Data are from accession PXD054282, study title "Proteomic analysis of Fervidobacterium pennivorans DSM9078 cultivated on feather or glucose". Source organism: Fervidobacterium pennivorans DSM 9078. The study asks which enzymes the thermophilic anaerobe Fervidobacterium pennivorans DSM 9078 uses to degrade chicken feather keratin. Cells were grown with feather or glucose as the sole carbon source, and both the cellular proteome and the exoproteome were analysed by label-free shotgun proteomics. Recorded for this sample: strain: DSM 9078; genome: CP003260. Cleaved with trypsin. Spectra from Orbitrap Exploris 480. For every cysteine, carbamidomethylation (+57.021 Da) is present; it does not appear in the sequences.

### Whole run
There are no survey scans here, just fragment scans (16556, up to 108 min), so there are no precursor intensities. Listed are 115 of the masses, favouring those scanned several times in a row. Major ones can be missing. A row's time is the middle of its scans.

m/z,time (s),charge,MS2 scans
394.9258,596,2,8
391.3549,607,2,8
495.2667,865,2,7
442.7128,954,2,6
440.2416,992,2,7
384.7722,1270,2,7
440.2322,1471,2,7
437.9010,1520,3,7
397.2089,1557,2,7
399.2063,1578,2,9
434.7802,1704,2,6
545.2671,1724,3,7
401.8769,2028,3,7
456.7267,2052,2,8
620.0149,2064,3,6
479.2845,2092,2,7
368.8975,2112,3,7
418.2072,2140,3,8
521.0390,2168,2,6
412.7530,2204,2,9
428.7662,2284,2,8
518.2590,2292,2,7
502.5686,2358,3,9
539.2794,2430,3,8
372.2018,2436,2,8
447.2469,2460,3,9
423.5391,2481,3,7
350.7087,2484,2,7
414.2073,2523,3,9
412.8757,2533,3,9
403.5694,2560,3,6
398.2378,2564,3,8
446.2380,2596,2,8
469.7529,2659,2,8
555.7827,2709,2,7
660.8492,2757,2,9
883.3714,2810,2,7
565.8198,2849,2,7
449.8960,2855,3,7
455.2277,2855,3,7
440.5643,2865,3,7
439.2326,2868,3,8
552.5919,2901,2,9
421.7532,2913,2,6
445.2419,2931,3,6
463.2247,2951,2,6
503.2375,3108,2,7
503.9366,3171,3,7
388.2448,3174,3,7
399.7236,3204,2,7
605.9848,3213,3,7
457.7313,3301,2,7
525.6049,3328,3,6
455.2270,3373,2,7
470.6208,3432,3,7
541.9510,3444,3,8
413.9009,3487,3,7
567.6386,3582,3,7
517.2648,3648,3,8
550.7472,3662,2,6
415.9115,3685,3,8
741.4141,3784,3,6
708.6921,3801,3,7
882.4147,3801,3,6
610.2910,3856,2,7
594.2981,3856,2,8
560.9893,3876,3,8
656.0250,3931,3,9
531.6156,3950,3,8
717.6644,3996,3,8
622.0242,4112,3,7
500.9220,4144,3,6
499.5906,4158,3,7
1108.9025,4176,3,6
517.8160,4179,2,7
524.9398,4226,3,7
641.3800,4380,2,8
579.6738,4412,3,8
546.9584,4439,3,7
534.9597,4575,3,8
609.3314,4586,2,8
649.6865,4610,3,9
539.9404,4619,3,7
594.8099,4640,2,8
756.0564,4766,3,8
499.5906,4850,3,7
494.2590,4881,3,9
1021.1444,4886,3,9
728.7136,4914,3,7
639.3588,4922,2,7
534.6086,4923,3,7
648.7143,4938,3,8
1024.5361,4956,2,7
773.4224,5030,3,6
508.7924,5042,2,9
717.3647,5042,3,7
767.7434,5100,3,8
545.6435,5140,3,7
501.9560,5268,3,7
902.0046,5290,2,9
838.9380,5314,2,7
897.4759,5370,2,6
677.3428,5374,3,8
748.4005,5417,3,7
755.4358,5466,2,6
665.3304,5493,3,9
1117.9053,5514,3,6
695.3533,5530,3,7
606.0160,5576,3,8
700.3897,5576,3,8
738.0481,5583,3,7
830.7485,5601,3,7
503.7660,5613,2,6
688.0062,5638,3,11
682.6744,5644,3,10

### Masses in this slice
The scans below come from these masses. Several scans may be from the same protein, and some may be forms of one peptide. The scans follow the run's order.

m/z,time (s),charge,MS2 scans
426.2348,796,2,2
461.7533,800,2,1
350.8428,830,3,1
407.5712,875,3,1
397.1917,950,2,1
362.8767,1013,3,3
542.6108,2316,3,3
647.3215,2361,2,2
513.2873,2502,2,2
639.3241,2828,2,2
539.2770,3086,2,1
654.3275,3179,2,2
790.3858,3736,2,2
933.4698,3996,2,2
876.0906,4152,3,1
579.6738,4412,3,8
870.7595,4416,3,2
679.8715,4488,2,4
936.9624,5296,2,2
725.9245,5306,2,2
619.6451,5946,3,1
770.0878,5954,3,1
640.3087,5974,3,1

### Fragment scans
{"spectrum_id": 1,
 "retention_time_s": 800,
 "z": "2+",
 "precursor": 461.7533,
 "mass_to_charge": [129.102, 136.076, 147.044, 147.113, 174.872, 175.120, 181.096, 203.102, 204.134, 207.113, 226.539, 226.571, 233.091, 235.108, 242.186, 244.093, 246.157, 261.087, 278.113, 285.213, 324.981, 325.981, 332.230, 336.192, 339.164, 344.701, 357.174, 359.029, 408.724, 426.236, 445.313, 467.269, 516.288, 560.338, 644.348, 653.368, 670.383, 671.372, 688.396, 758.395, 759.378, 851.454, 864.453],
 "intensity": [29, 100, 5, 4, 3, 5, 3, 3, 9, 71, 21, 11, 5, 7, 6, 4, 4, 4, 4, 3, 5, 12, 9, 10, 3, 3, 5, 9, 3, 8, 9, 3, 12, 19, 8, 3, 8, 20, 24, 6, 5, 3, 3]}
Assignment: AYQDLKGK, probability 99%
Interpreted peaks:
- 136.076: immonium Y
- 207.113: a2
- 129.102: y1-18
- 688.396: y6
- 671.372: y6-17
- 560.338: y5
- 336.192: y6-17^2
- 204.134: y2
- 445.313: y4
- 332.230: y3
- 670.383: y6-18
- 426.236: y7^2
- 235.108: b2
- 758.395: b7-18
- 242.186: LK internal
- 357.174: QDL internal
- 759.378: b7-17
- 147.113: y1
- 244.093: QD internal
- 344.701: y6^2
- 851.454: y7

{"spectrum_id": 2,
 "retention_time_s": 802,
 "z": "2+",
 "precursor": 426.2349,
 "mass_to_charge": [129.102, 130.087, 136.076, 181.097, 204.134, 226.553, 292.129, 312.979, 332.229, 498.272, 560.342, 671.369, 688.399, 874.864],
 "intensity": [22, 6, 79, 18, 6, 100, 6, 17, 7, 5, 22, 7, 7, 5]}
Against scan 1, the neutral mass is about 71.04 Da lighter. Recurring here: that scan's y2, y3, y5 and y6.
Assignment: YQDLKGK, probability 99%
Interpreted peaks:
- 136.076: immonium Y
- 560.342: y5
- 129.102: y1-18
- 688.399: y6
- 671.369: y6-17
- 332.229: y3
- 292.129: b2
- 204.134: y2
- 130.087: y1-17

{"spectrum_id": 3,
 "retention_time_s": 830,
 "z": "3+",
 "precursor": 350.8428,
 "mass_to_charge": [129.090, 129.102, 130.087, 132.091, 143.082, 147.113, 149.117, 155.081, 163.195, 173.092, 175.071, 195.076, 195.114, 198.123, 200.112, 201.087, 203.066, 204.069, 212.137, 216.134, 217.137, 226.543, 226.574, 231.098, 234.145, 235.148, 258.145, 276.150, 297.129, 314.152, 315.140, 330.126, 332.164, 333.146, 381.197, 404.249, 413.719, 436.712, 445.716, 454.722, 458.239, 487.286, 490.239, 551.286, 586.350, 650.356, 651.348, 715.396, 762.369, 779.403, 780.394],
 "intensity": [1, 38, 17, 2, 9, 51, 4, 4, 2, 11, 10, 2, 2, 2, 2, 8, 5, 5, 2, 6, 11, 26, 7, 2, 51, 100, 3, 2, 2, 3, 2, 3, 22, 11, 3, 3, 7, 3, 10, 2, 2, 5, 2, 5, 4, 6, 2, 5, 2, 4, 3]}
Assignment: AAEEVM(ox)KEK, probability 99%
Interpreted peaks:
- 147.113: y1
- 129.102: y1-18
- 130.087: y1-17
- 445.716: y7-18^2
- 143.082: b2
- 650.356: y5
- 487.286: y4-64
- 551.286: y4
- 715.396: y6-64
- 779.403: y6
- 258.145: y2-18
- 381.197: y6-18^2
- 404.249: y3
- 762.369: y6-17
- 490.239: y8^2
- 454.722: y7^2
- 276.150: y2

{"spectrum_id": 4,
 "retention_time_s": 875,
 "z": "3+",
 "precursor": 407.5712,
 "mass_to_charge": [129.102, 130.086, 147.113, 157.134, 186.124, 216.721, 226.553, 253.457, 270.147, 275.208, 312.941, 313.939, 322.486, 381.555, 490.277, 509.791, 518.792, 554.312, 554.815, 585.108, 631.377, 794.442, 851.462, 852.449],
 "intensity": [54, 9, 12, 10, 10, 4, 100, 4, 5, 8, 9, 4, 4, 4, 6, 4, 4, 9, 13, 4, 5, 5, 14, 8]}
Assignment: LAGKGYENIKK, probability 99%
Interpreted peaks:
- 129.102: y1-18
- 851.462: y7
- 147.113: y1
- 157.134: a2
- 554.312: y10^2
- 130.086: y1-17
- 275.208: y2
- 490.277: y8^2
- 631.377: y5
- 794.442: y6
- 509.791: y9-18^2
- 518.792: y9^2

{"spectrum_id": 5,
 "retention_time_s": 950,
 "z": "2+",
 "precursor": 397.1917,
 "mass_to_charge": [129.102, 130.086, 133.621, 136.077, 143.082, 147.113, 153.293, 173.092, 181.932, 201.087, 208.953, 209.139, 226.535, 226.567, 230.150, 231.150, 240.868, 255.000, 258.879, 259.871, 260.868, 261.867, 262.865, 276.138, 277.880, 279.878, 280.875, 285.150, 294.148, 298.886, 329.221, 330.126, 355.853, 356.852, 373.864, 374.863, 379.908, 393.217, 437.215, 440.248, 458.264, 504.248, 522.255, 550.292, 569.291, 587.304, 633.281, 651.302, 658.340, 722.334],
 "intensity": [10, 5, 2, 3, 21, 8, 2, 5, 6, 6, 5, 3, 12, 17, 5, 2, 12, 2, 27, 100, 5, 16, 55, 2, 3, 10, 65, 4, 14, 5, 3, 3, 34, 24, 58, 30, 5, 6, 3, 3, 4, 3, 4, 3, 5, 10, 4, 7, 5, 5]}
Against scan 3, the neutral mass is about 257.14 Da lighter. Shared peaks include that scan's b2 and y1. Moved by the same mass: scan 3's y4 to 294.148 (y2 here), y5 to 393.217 (y3 here), y6 to 522.255 (y4 here).
Assignment: AAEEVM(ox)K, probability 90%
Interpreted peaks:
- 143.082: b2
- 294.148: y2
- 587.304: y5-64
- 129.102: y1-18
- 147.113: y1
- 651.302: y5
- 393.217: y3
- 722.334: y6
- 658.340: y6-64
- 130.086: y1-17
- 230.150: y2-64
- 522.255: y4
- 458.264: y4-64
- 329.221: y3-64
- 504.248: y4-18
- 276.138: y2-18

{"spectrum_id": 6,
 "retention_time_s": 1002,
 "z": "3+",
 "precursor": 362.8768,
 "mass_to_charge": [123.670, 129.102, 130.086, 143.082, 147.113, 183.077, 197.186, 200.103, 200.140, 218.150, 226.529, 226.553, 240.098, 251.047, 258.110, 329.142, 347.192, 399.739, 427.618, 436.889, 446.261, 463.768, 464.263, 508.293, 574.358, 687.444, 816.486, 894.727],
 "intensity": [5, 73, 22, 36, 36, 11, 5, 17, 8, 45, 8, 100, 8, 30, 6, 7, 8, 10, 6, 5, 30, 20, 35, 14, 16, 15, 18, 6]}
Assignment: AAQELKVEAK, probability 99%
Interpreted peaks:
- 129.102: y1-18
- 218.150: y2
- 147.113: y1
- 143.082: b2
- 464.263: y8-17^2
- 446.261: y4
- 130.086: y1-17
- 463.768: y8-18^2
- 816.486: y7
- 200.103: AQ internal
- 574.358: y5
- 687.444: y6
- 508.293: y9^2
- 399.739: y7-18^2
- 200.140: y2-18
- 240.098: QE-18 internal
- 347.192: y3
- 258.110: QE internal

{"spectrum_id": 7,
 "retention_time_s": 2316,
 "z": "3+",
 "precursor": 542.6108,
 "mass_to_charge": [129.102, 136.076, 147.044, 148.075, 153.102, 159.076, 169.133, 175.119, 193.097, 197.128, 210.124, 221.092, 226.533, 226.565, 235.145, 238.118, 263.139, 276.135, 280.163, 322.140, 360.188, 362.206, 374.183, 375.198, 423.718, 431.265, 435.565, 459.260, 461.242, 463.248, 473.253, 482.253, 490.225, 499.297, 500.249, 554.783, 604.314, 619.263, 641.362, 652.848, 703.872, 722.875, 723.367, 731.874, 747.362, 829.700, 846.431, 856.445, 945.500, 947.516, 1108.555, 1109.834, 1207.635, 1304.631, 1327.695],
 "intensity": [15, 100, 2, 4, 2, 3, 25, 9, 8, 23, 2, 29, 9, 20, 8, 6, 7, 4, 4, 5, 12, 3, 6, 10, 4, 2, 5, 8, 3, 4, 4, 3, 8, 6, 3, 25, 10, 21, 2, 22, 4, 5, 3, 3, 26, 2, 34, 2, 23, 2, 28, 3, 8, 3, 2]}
Assignment: YGTPVYVVKEDAER, probability 99%
Interpreted peaks:
- 136.076: immonium Y
- 846.431: y7
- 221.092: b2
- 1108.555: y9
- 747.362: y6
- 169.133: PV-28 internal
- 554.783: y9^2
- 197.128: PV internal
- 945.500: y8
- 652.848: y11^2
- 619.263: y5
- 360.188: PVY internal
- 375.198: y3
- 604.314: y10^2
- 175.119: y1
- 193.097: a2
- 490.225: y4
- 459.260: PVYV internal
- 1207.635: y10
- 235.145: VY-28 internal
- 263.139: VY internal
- 374.183: y6^2
- 322.140: b3
- 722.875: y13-18^2
- 435.565: y11^3
- 423.718: y7^2
- 473.253: y8^2
- 723.367: y13-17^2
- 500.249: b5-18
- 159.076: GT internal
- 461.242: TPVY internal
- 362.206: VYV internal
- 731.874: y13^2

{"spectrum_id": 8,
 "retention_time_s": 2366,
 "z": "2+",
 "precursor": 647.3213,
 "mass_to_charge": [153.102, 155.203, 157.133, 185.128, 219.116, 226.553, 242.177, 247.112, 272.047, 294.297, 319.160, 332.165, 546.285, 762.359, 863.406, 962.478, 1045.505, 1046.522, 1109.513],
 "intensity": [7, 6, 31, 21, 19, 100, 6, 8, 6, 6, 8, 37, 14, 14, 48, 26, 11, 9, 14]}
Assignment: AIM(ox)VTDTGGLGDK, probability 99%
Interpreted peaks:
- 863.406: y9
- 332.165: b3
- 157.133: a2
- 962.478: y10
- 185.128: b2
- 219.116: M(ox)V-28 internal
- 762.359: y8
- 1109.513: y11
- 546.285: y6
- 319.160: y3
- 247.112: M(ox)V internal

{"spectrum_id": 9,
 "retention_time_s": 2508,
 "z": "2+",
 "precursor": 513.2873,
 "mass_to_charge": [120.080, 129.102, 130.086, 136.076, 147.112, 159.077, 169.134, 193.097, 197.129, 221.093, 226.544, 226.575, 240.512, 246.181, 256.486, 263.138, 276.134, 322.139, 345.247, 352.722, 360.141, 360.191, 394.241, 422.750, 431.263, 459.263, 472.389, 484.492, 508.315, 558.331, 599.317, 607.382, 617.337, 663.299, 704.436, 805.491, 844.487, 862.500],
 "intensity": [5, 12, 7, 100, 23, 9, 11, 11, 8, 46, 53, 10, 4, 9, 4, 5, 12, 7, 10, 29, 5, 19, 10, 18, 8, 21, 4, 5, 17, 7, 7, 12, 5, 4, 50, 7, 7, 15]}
Relative to scan 7, the neutral mass is about 600.25 Da lighter. Shared peaks include that scan's b2 and b3. Moved by the same mass: scan 7's y6 to 147.112 (y1 here), y7 to 246.181 (y2 here), y8 to 345.247 (y3 here), y9 to 508.315 (y4 here), y10 to 607.382 (y5 here).
Assignment: YGTPVYVVK, probability 99%
Interpreted peaks:
- 136.076: immonium Y
- 704.436: y6
- 221.093: b2
- 352.722: y6^2
- 147.112: y1
- 459.263: PVYV internal
- 360.191: PVY internal
- 422.750: y8-18^2
- 508.315: y4
- 862.500: y8
- 129.102: y1-18
- 607.382: y5
- 193.097: a2
- 169.134: PV-28 internal
- 394.241: y7-18^2
- 345.247: y3
- 246.181: y2
- 159.077: GT internal
- 197.129: PV internal
- 558.331: PVYVV internal
- 844.487: y8-18
- 322.139: b3
- 805.491: y7
- 130.086: y1-17
- 263.138: VY internal

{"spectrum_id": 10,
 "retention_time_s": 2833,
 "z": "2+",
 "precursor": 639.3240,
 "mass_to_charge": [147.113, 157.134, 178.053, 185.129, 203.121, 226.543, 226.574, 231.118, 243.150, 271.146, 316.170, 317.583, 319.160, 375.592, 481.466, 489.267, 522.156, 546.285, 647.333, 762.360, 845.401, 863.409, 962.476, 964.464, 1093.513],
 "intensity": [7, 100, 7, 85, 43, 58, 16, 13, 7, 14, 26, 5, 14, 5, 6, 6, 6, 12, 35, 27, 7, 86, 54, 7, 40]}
Against scan 8, this peptide measures about 15.99 Da lighter. Recurring here: scan 8's b2, y3, y6, y8, y9 and y10. Shifted by that mass: that scan's b3 to 316.170, y11 to 1093.513.
Assignment: AIMVTDTGGLGDK, probability 99%
Interpreted peaks:
- 157.134: a2
- 863.409: y9
- 185.129: b2
- 962.476: y10
- 203.121: MV-28 internal
- 1093.513: y11
- 647.333: y7
- 762.360: y8
- 316.170: b3
- 319.160: y3
- 231.118: MV internal
- 546.285: y6
- 845.401: y9-18
- 147.113: y1
- 489.267: y5

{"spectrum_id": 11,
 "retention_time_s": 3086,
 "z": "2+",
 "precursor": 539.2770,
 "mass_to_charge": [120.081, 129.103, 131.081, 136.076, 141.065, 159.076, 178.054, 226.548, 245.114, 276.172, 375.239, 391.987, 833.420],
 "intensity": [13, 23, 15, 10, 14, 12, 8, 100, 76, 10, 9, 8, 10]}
Assignment: FKVTEIDPE, probability 60%; else anything else, probability 40%
Interpreted peaks:
- 245.114: y2
- 120.081: immonium F
- 276.172: b2
- 375.239: b3

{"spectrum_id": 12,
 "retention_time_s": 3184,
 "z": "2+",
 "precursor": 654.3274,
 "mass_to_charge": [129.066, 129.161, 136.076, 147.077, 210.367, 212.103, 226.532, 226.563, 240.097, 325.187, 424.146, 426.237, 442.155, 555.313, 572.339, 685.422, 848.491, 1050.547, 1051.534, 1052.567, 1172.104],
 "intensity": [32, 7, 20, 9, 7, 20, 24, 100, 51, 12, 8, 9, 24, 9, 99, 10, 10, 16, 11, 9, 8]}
Assignment: EQSDYIPNLTK, probability 90%
Interpreted peaks:
- 572.339: y5
- 240.097: b2-18
- 442.155: b4-18
- 212.103: PN internal
- 136.076: immonium Y
- 1050.547: y9
- 325.187: IPN internal
- 685.422: y6
- 848.491: y7
- 426.237: PNLT internal
- 555.313: y5-17

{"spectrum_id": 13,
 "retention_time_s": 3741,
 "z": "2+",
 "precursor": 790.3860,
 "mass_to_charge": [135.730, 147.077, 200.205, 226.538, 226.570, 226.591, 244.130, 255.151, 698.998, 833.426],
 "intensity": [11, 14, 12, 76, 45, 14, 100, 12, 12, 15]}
Assignment: FKVTEIDPEYNPQ, probability 90%
Interpreted peaks:
- 244.130: y2
- 833.426: b7
- 147.077: y1

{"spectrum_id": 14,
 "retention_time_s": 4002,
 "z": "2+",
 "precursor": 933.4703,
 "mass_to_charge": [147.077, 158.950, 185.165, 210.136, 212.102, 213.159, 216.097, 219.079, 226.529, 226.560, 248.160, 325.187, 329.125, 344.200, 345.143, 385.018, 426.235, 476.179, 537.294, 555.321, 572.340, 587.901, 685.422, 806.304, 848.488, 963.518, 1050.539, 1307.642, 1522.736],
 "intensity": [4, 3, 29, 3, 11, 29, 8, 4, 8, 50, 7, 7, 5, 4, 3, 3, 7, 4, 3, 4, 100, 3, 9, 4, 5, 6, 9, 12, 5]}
Compared with scan 12, the neutral mass is about 558.29 Da heavier. The peaks in common include that scan's y5, y6, y7 and y9.
Assignment: VIMSQEQSDYIPNLTK, probability 99%
Interpreted peaks:
- 572.340: y5
- 185.165: a2
- 213.159: b2
- 1307.642: y11
- 212.102: PN internal
- 685.422: y6
- 1050.539: y9
- 216.097: SQ internal
- 248.160: y2
- 325.187: IPN internal
- 426.235: PNLT internal
- 963.518: y8
- 848.488: y7
- 1522.736: y13
- 344.200: b3
- 219.079: MS internal
- 476.179: MSQE internal

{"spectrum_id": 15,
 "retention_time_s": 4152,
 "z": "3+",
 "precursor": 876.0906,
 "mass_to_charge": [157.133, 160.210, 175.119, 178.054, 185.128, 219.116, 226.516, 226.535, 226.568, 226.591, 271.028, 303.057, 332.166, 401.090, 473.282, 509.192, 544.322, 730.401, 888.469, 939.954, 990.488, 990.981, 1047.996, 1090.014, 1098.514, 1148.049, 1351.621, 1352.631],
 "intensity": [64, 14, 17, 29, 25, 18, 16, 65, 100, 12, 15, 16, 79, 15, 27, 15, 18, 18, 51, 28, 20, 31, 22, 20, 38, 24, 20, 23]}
Assignment: AIM(ox)VTDTGGLGDKSFNDGTWAGIQR, probability 99%
Interpreted peaks:
- 332.166: b3
- 157.133: a2
- 888.469: y8
- 1098.514: y21^2
- 939.954: y18^2
- 473.282: y4
- 185.128: b2
- 1148.049: y22^2
- 1352.631: y12 iso1
- 1047.996: y20^2
- 1351.621: y12
- 1090.014: y21-17^2
- 990.488: y19^2
- 544.322: y5
- 730.401: y6
- 175.119: y1

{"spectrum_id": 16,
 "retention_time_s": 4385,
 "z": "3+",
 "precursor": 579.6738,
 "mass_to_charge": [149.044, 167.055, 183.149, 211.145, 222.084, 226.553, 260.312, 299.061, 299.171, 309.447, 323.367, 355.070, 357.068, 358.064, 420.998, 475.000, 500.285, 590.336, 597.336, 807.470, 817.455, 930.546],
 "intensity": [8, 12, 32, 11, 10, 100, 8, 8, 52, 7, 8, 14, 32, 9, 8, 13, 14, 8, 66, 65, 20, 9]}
Assignment: TGKVGFIGGIPIPPVER, probability 90%
Interpreted peaks:
- 597.336: y5
- 807.470: y7
- 299.171: y5^2
- 183.149: IP-28 internal
- 817.455: b9
- 500.285: y4
- 211.145: IP internal
- 930.546: b10
- 590.336: b6

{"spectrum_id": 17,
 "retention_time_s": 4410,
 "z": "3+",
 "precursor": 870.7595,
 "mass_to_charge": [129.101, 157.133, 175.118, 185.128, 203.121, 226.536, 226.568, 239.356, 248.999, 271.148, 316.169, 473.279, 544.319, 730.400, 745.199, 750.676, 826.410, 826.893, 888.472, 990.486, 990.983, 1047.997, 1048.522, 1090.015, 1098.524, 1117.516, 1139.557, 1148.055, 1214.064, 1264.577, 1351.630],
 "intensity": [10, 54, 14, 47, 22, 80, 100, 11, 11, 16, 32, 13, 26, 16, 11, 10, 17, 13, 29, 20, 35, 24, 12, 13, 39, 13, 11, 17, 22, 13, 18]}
Compared with scan 15, this peptide measures about 15.99 Da lighter. Recurring here: that scan's y5, y6, y8, y12, y19^2, y20^2, y21^2 and y22^2. Shifted by that mass: that scan's b3 to 316.169.
Assignment: AIMVTDTGGLGDKSFNDGTWAGIQR, probability 99%
Interpreted peaks:
- 157.133: a2
- 185.128: b2
- 1098.524: y21^2
- 990.983: y19^2 iso1
- 316.169: b3
- 888.472: y8
- 544.319: y5
- 1047.997: y20^2
- 990.486: y19^2
- 1351.630: y12
- 1148.055: y22^2
- 826.410: y15^2
- 730.400: y6
- 175.118: y1
- 473.279: y4
- 1090.015: y21-17^2
- 1139.557: y22-17^2

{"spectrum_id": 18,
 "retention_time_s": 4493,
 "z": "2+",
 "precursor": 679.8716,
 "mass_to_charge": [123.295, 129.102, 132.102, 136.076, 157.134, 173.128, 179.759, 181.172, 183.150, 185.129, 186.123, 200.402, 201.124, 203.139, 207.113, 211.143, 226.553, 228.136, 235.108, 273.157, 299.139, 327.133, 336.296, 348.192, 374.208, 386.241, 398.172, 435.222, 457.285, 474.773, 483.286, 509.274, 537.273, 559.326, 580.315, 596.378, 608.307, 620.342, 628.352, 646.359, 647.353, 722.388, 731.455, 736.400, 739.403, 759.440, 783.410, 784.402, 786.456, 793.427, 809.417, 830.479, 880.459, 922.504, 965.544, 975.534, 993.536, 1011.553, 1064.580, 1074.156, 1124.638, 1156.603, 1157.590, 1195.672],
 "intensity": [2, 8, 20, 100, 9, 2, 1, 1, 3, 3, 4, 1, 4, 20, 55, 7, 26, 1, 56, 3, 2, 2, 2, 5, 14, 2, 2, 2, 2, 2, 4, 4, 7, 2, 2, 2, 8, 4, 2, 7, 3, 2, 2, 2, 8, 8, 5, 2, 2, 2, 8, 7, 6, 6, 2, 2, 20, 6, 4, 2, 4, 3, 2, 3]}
Assignment: YALSGKPLYYAI, probability 99%
Interpreted peaks:
- 136.076: immonium Y
- 235.108: b2
- 207.113: a2
- 132.102: y1
- 993.536: b9
- 203.139: y2
- 374.208: PLY internal
- 608.307: PLYYA internal
- 739.403: y6
- 830.479: b8
- 211.143: PL internal
- 537.273: PLYY internal
- 1011.553: y9
- 348.192: b3
- 620.342: b6
- 201.124: LS internal
- 1124.638: y10
- 186.123: GK internal
- 1195.672: y11
- 273.157: SGK internal
- 185.129: y2-18
- 1156.603: b10
- 183.150: PL-28 internal
- 398.172: YYA internal
- 386.241: LSGK internal
- 975.534: b9-18
- 965.544: a9
- 299.139: YY-28 internal
- 173.128: LS-28 internal
- 435.222: b4
- 327.133: YY internal

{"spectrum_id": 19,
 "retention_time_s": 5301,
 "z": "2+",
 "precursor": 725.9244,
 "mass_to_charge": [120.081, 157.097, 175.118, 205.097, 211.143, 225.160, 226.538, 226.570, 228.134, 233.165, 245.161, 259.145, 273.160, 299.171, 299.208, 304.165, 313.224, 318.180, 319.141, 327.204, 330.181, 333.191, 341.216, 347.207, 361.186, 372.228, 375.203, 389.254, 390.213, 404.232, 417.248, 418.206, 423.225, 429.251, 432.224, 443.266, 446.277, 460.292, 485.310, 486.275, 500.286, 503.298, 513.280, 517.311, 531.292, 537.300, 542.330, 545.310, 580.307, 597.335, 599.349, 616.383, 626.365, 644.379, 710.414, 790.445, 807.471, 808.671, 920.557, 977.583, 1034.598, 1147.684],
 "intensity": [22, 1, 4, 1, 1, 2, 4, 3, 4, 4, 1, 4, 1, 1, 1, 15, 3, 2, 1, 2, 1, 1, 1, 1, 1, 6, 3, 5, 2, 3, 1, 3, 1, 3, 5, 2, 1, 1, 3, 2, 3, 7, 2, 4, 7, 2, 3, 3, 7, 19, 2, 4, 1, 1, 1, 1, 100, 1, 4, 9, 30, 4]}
Compared with scan 16, this peptide measures about 286.17 Da lighter. Shared peaks include that scan's y4, y5 and y7. Moved by the same mass: that scan's b6 to 304.165 (b3 here), b9 to 531.292 (b6 here), b10 to 644.379 (b7 here).
Assignment: VGFIGGIPIPPVER, probability 99%
Interpreted peaks:
- 807.471: y7
- 1034.598: y10
- 120.081: immonium F
- 597.335: y5
- 304.165: b3
- 977.583: y9
- 503.298: a6
- 580.307: y5-17
- 531.292: b6
- 389.254: a4
- 616.383: a7
- 175.118: y1
- 1147.684: b12
- 228.134: IGG internal
- 920.557: y8
- 375.203: GFIG internal
- 500.286: y4
- 513.280: b6-18
- 318.180: GFI internal
- 626.365: b7-18
- 710.414: y6
- 644.379: b7
- 205.097: GF internal
- 790.445: y7-17
- 157.097: b2
- 211.143: IP internal
- 341.216: IGGI internal
- 417.248: b4
- 423.225: PPVE internal

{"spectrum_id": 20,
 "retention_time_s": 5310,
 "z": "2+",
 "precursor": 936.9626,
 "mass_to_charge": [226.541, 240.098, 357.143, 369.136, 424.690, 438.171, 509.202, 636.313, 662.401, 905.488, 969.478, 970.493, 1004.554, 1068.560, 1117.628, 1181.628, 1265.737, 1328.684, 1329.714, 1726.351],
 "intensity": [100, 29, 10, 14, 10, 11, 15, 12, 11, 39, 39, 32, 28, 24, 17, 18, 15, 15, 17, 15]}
Assignment: EQESAFLVGYIAAAM(ox)TR, probability 90%
Interpreted peaks:
- 969.478: y9
- 240.098: b2-18
- 1004.554: y10-64
- 1068.560: y10
- 1181.628: y11
- 1117.628: y11-64
- 1328.684: y12
- 369.136: b3-18
- 636.313: y6

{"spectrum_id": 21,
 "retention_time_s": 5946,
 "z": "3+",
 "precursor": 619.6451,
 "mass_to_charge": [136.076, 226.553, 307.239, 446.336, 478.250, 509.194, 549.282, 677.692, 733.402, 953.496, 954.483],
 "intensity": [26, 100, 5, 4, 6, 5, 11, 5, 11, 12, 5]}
Assignment: EQESAFLVGYIAAAMTR, probability 90%
Interpreted peaks:
- 136.076: immonium Y
- 953.496: y9
- 733.402: y7
- 549.282: y5
- 478.250: y4

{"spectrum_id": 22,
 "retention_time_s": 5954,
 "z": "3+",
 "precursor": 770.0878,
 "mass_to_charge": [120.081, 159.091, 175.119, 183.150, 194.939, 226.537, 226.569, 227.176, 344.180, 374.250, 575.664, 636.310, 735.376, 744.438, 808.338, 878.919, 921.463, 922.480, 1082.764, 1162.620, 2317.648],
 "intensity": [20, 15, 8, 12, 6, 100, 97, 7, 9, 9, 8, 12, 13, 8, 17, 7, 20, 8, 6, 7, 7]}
Assignment: LLFVVYQSPVGAIWVNEAFR, probability 90%
Interpreted peaks:
- 921.463: y7
- 120.081: immonium F
- 159.091: immonium W
- 735.376: y6
- 636.310: y5
- 374.250: b3
- 175.119: y1
- 227.176: b2
- 1162.620: y10

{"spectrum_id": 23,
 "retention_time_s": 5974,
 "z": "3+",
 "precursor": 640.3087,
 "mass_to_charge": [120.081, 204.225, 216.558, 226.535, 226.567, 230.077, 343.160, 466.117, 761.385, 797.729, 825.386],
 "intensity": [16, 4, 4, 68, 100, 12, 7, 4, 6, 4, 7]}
Assignment: DGGIVFAVGFMMTDALM(ox)K, probability 30%; else DGGIVFAVGFMM(ox)TDALMK, probability 25%; else anything else, probability 45%
Interpreted peaks, taking the likeliest candidate:
- 120.081: immonium F
- 230.077: b3
- 825.386: y7
- 343.160: b4
- 761.385: y7-64

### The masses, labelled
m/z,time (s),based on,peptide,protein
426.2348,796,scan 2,YQDLKGK,"ABC-type transport system, periplasmic component/surface lipoprotein (H9U9H4)"
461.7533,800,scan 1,AYQDLKGK,"ABC-type transport system, periplasmic component/surface lipoprotein (H9U9H4)"
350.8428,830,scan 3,AAEEVM(ox)KEK,"ABC-type transport system, periplasmic component/surface lipoprotein (H9U9H4)"
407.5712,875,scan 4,LAGKGYENIKK,"ABC-type transport system, periplasmic component/surface lipoprotein (H9U9H4)"
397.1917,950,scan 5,AAEEVM(ox)K,"ABC-type transport system, periplasmic component/surface lipoprotein (H9U9H4)"
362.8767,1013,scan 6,AAQELKVEAK,"ABC-type transport system, periplasmic component/surface lipoprotein (H9U9H4)"
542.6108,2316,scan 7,YGTPVYVVKEDAER,Uncharacterized protein involved in the oxidation of intracellular sulfur (H9UBQ1)
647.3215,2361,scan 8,AIM(ox)VTDTGGLGDK,"ABC-type transport system, periplasmic component/surface lipoprotein (H9U9H4)"
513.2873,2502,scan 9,YGTPVYVVK,Uncharacterized protein involved in the oxidation of intracellular sulfur (H9UBQ1)
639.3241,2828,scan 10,AIMVTDTGGLGDK,"ABC-type transport system, periplasmic component/surface lipoprotein (H9U9H4)"
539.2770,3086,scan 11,FKVTEIDPE (uncertain),"Uncharacterized protein involved in the oxidation of intracellular sulfur (H9UBQ1), if the peptide is right"
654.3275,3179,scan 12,EQSDYIPNLTK,"ABC-type transport system, periplasmic component/surface lipoprotein (H9U9H4)"
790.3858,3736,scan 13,FKVTEIDPEYNPQ,Uncharacterized protein involved in the oxidation of intracellular sulfur (H9UBQ1)
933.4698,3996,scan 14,VIMSQEQSDYIPNLTK,"ABC-type transport system, periplasmic component/surface lipoprotein (H9U9H4)"
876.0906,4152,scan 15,AIM(ox)VTDTGGLGDKSFNDGTWAGIQR,"ABC-type transport system, periplasmic component/surface lipoprotein (H9U9H4)"
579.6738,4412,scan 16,TGKVGFIGGIPIPPVER,"ABC-type transport system, periplasmic component/surface lipoprotein (H9U9H4)"
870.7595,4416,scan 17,AIMVTDTGGLGDKSFNDGTWAGIQR,"ABC-type transport system, periplasmic component/surface lipoprotein (H9U9H4)"
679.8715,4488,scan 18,YALSGKPLYYAI,"ABC-type transport system, periplasmic component/surface lipoprotein (H9U9H4)"
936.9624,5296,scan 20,EQESAFLVGYIAAAM(ox)TR,"ABC-type transport system, periplasmic component/surface lipoprotein (H9U9H4)"
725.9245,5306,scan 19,VGFIGGIPIPPVER,"ABC-type transport system, periplasmic component/surface lipoprotein (H9U9H4)"
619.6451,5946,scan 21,EQESAFLVGYIAAAMTR,"ABC-type transport system, periplasmic component/surface lipoprotein (H9U9H4)"
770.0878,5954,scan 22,LLFVVYQSPVGAIWVNEAFR,Uncharacterized protein involved in the oxidation of intracellular sulfur (H9UBQ1)
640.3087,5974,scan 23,DGGIVFAVGFMMTDALM(ox)K (only a guess),"ABC-type transport system, periplasmic component/surface lipoprotein (H9U9H4), if the peptide is right"

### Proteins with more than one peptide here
- Scans 1, 2, 3, 4, 5, 6, 8, 10, 12, 14, 15, 16, 17, 18, 19, 20 and 21: 14 peptides of ABC-type transport system, periplasmic component/surface lipoprotein (Ferpe_0004, H9U9H4). These scans cover residues 22-81, 130-163, 174-181 and 236-258 of its 366 residues. Scan 23 may belong here too.
- Scans 7, 9, 13 and 22: 4 peptides of Uncharacterized protein involved in the oxidation of intracellular sulfur (Ferpe_0828, H9UBQ1). These scans cover residues 8-27 and 75-101 of its 121 residues. Scan 11 may belong here too.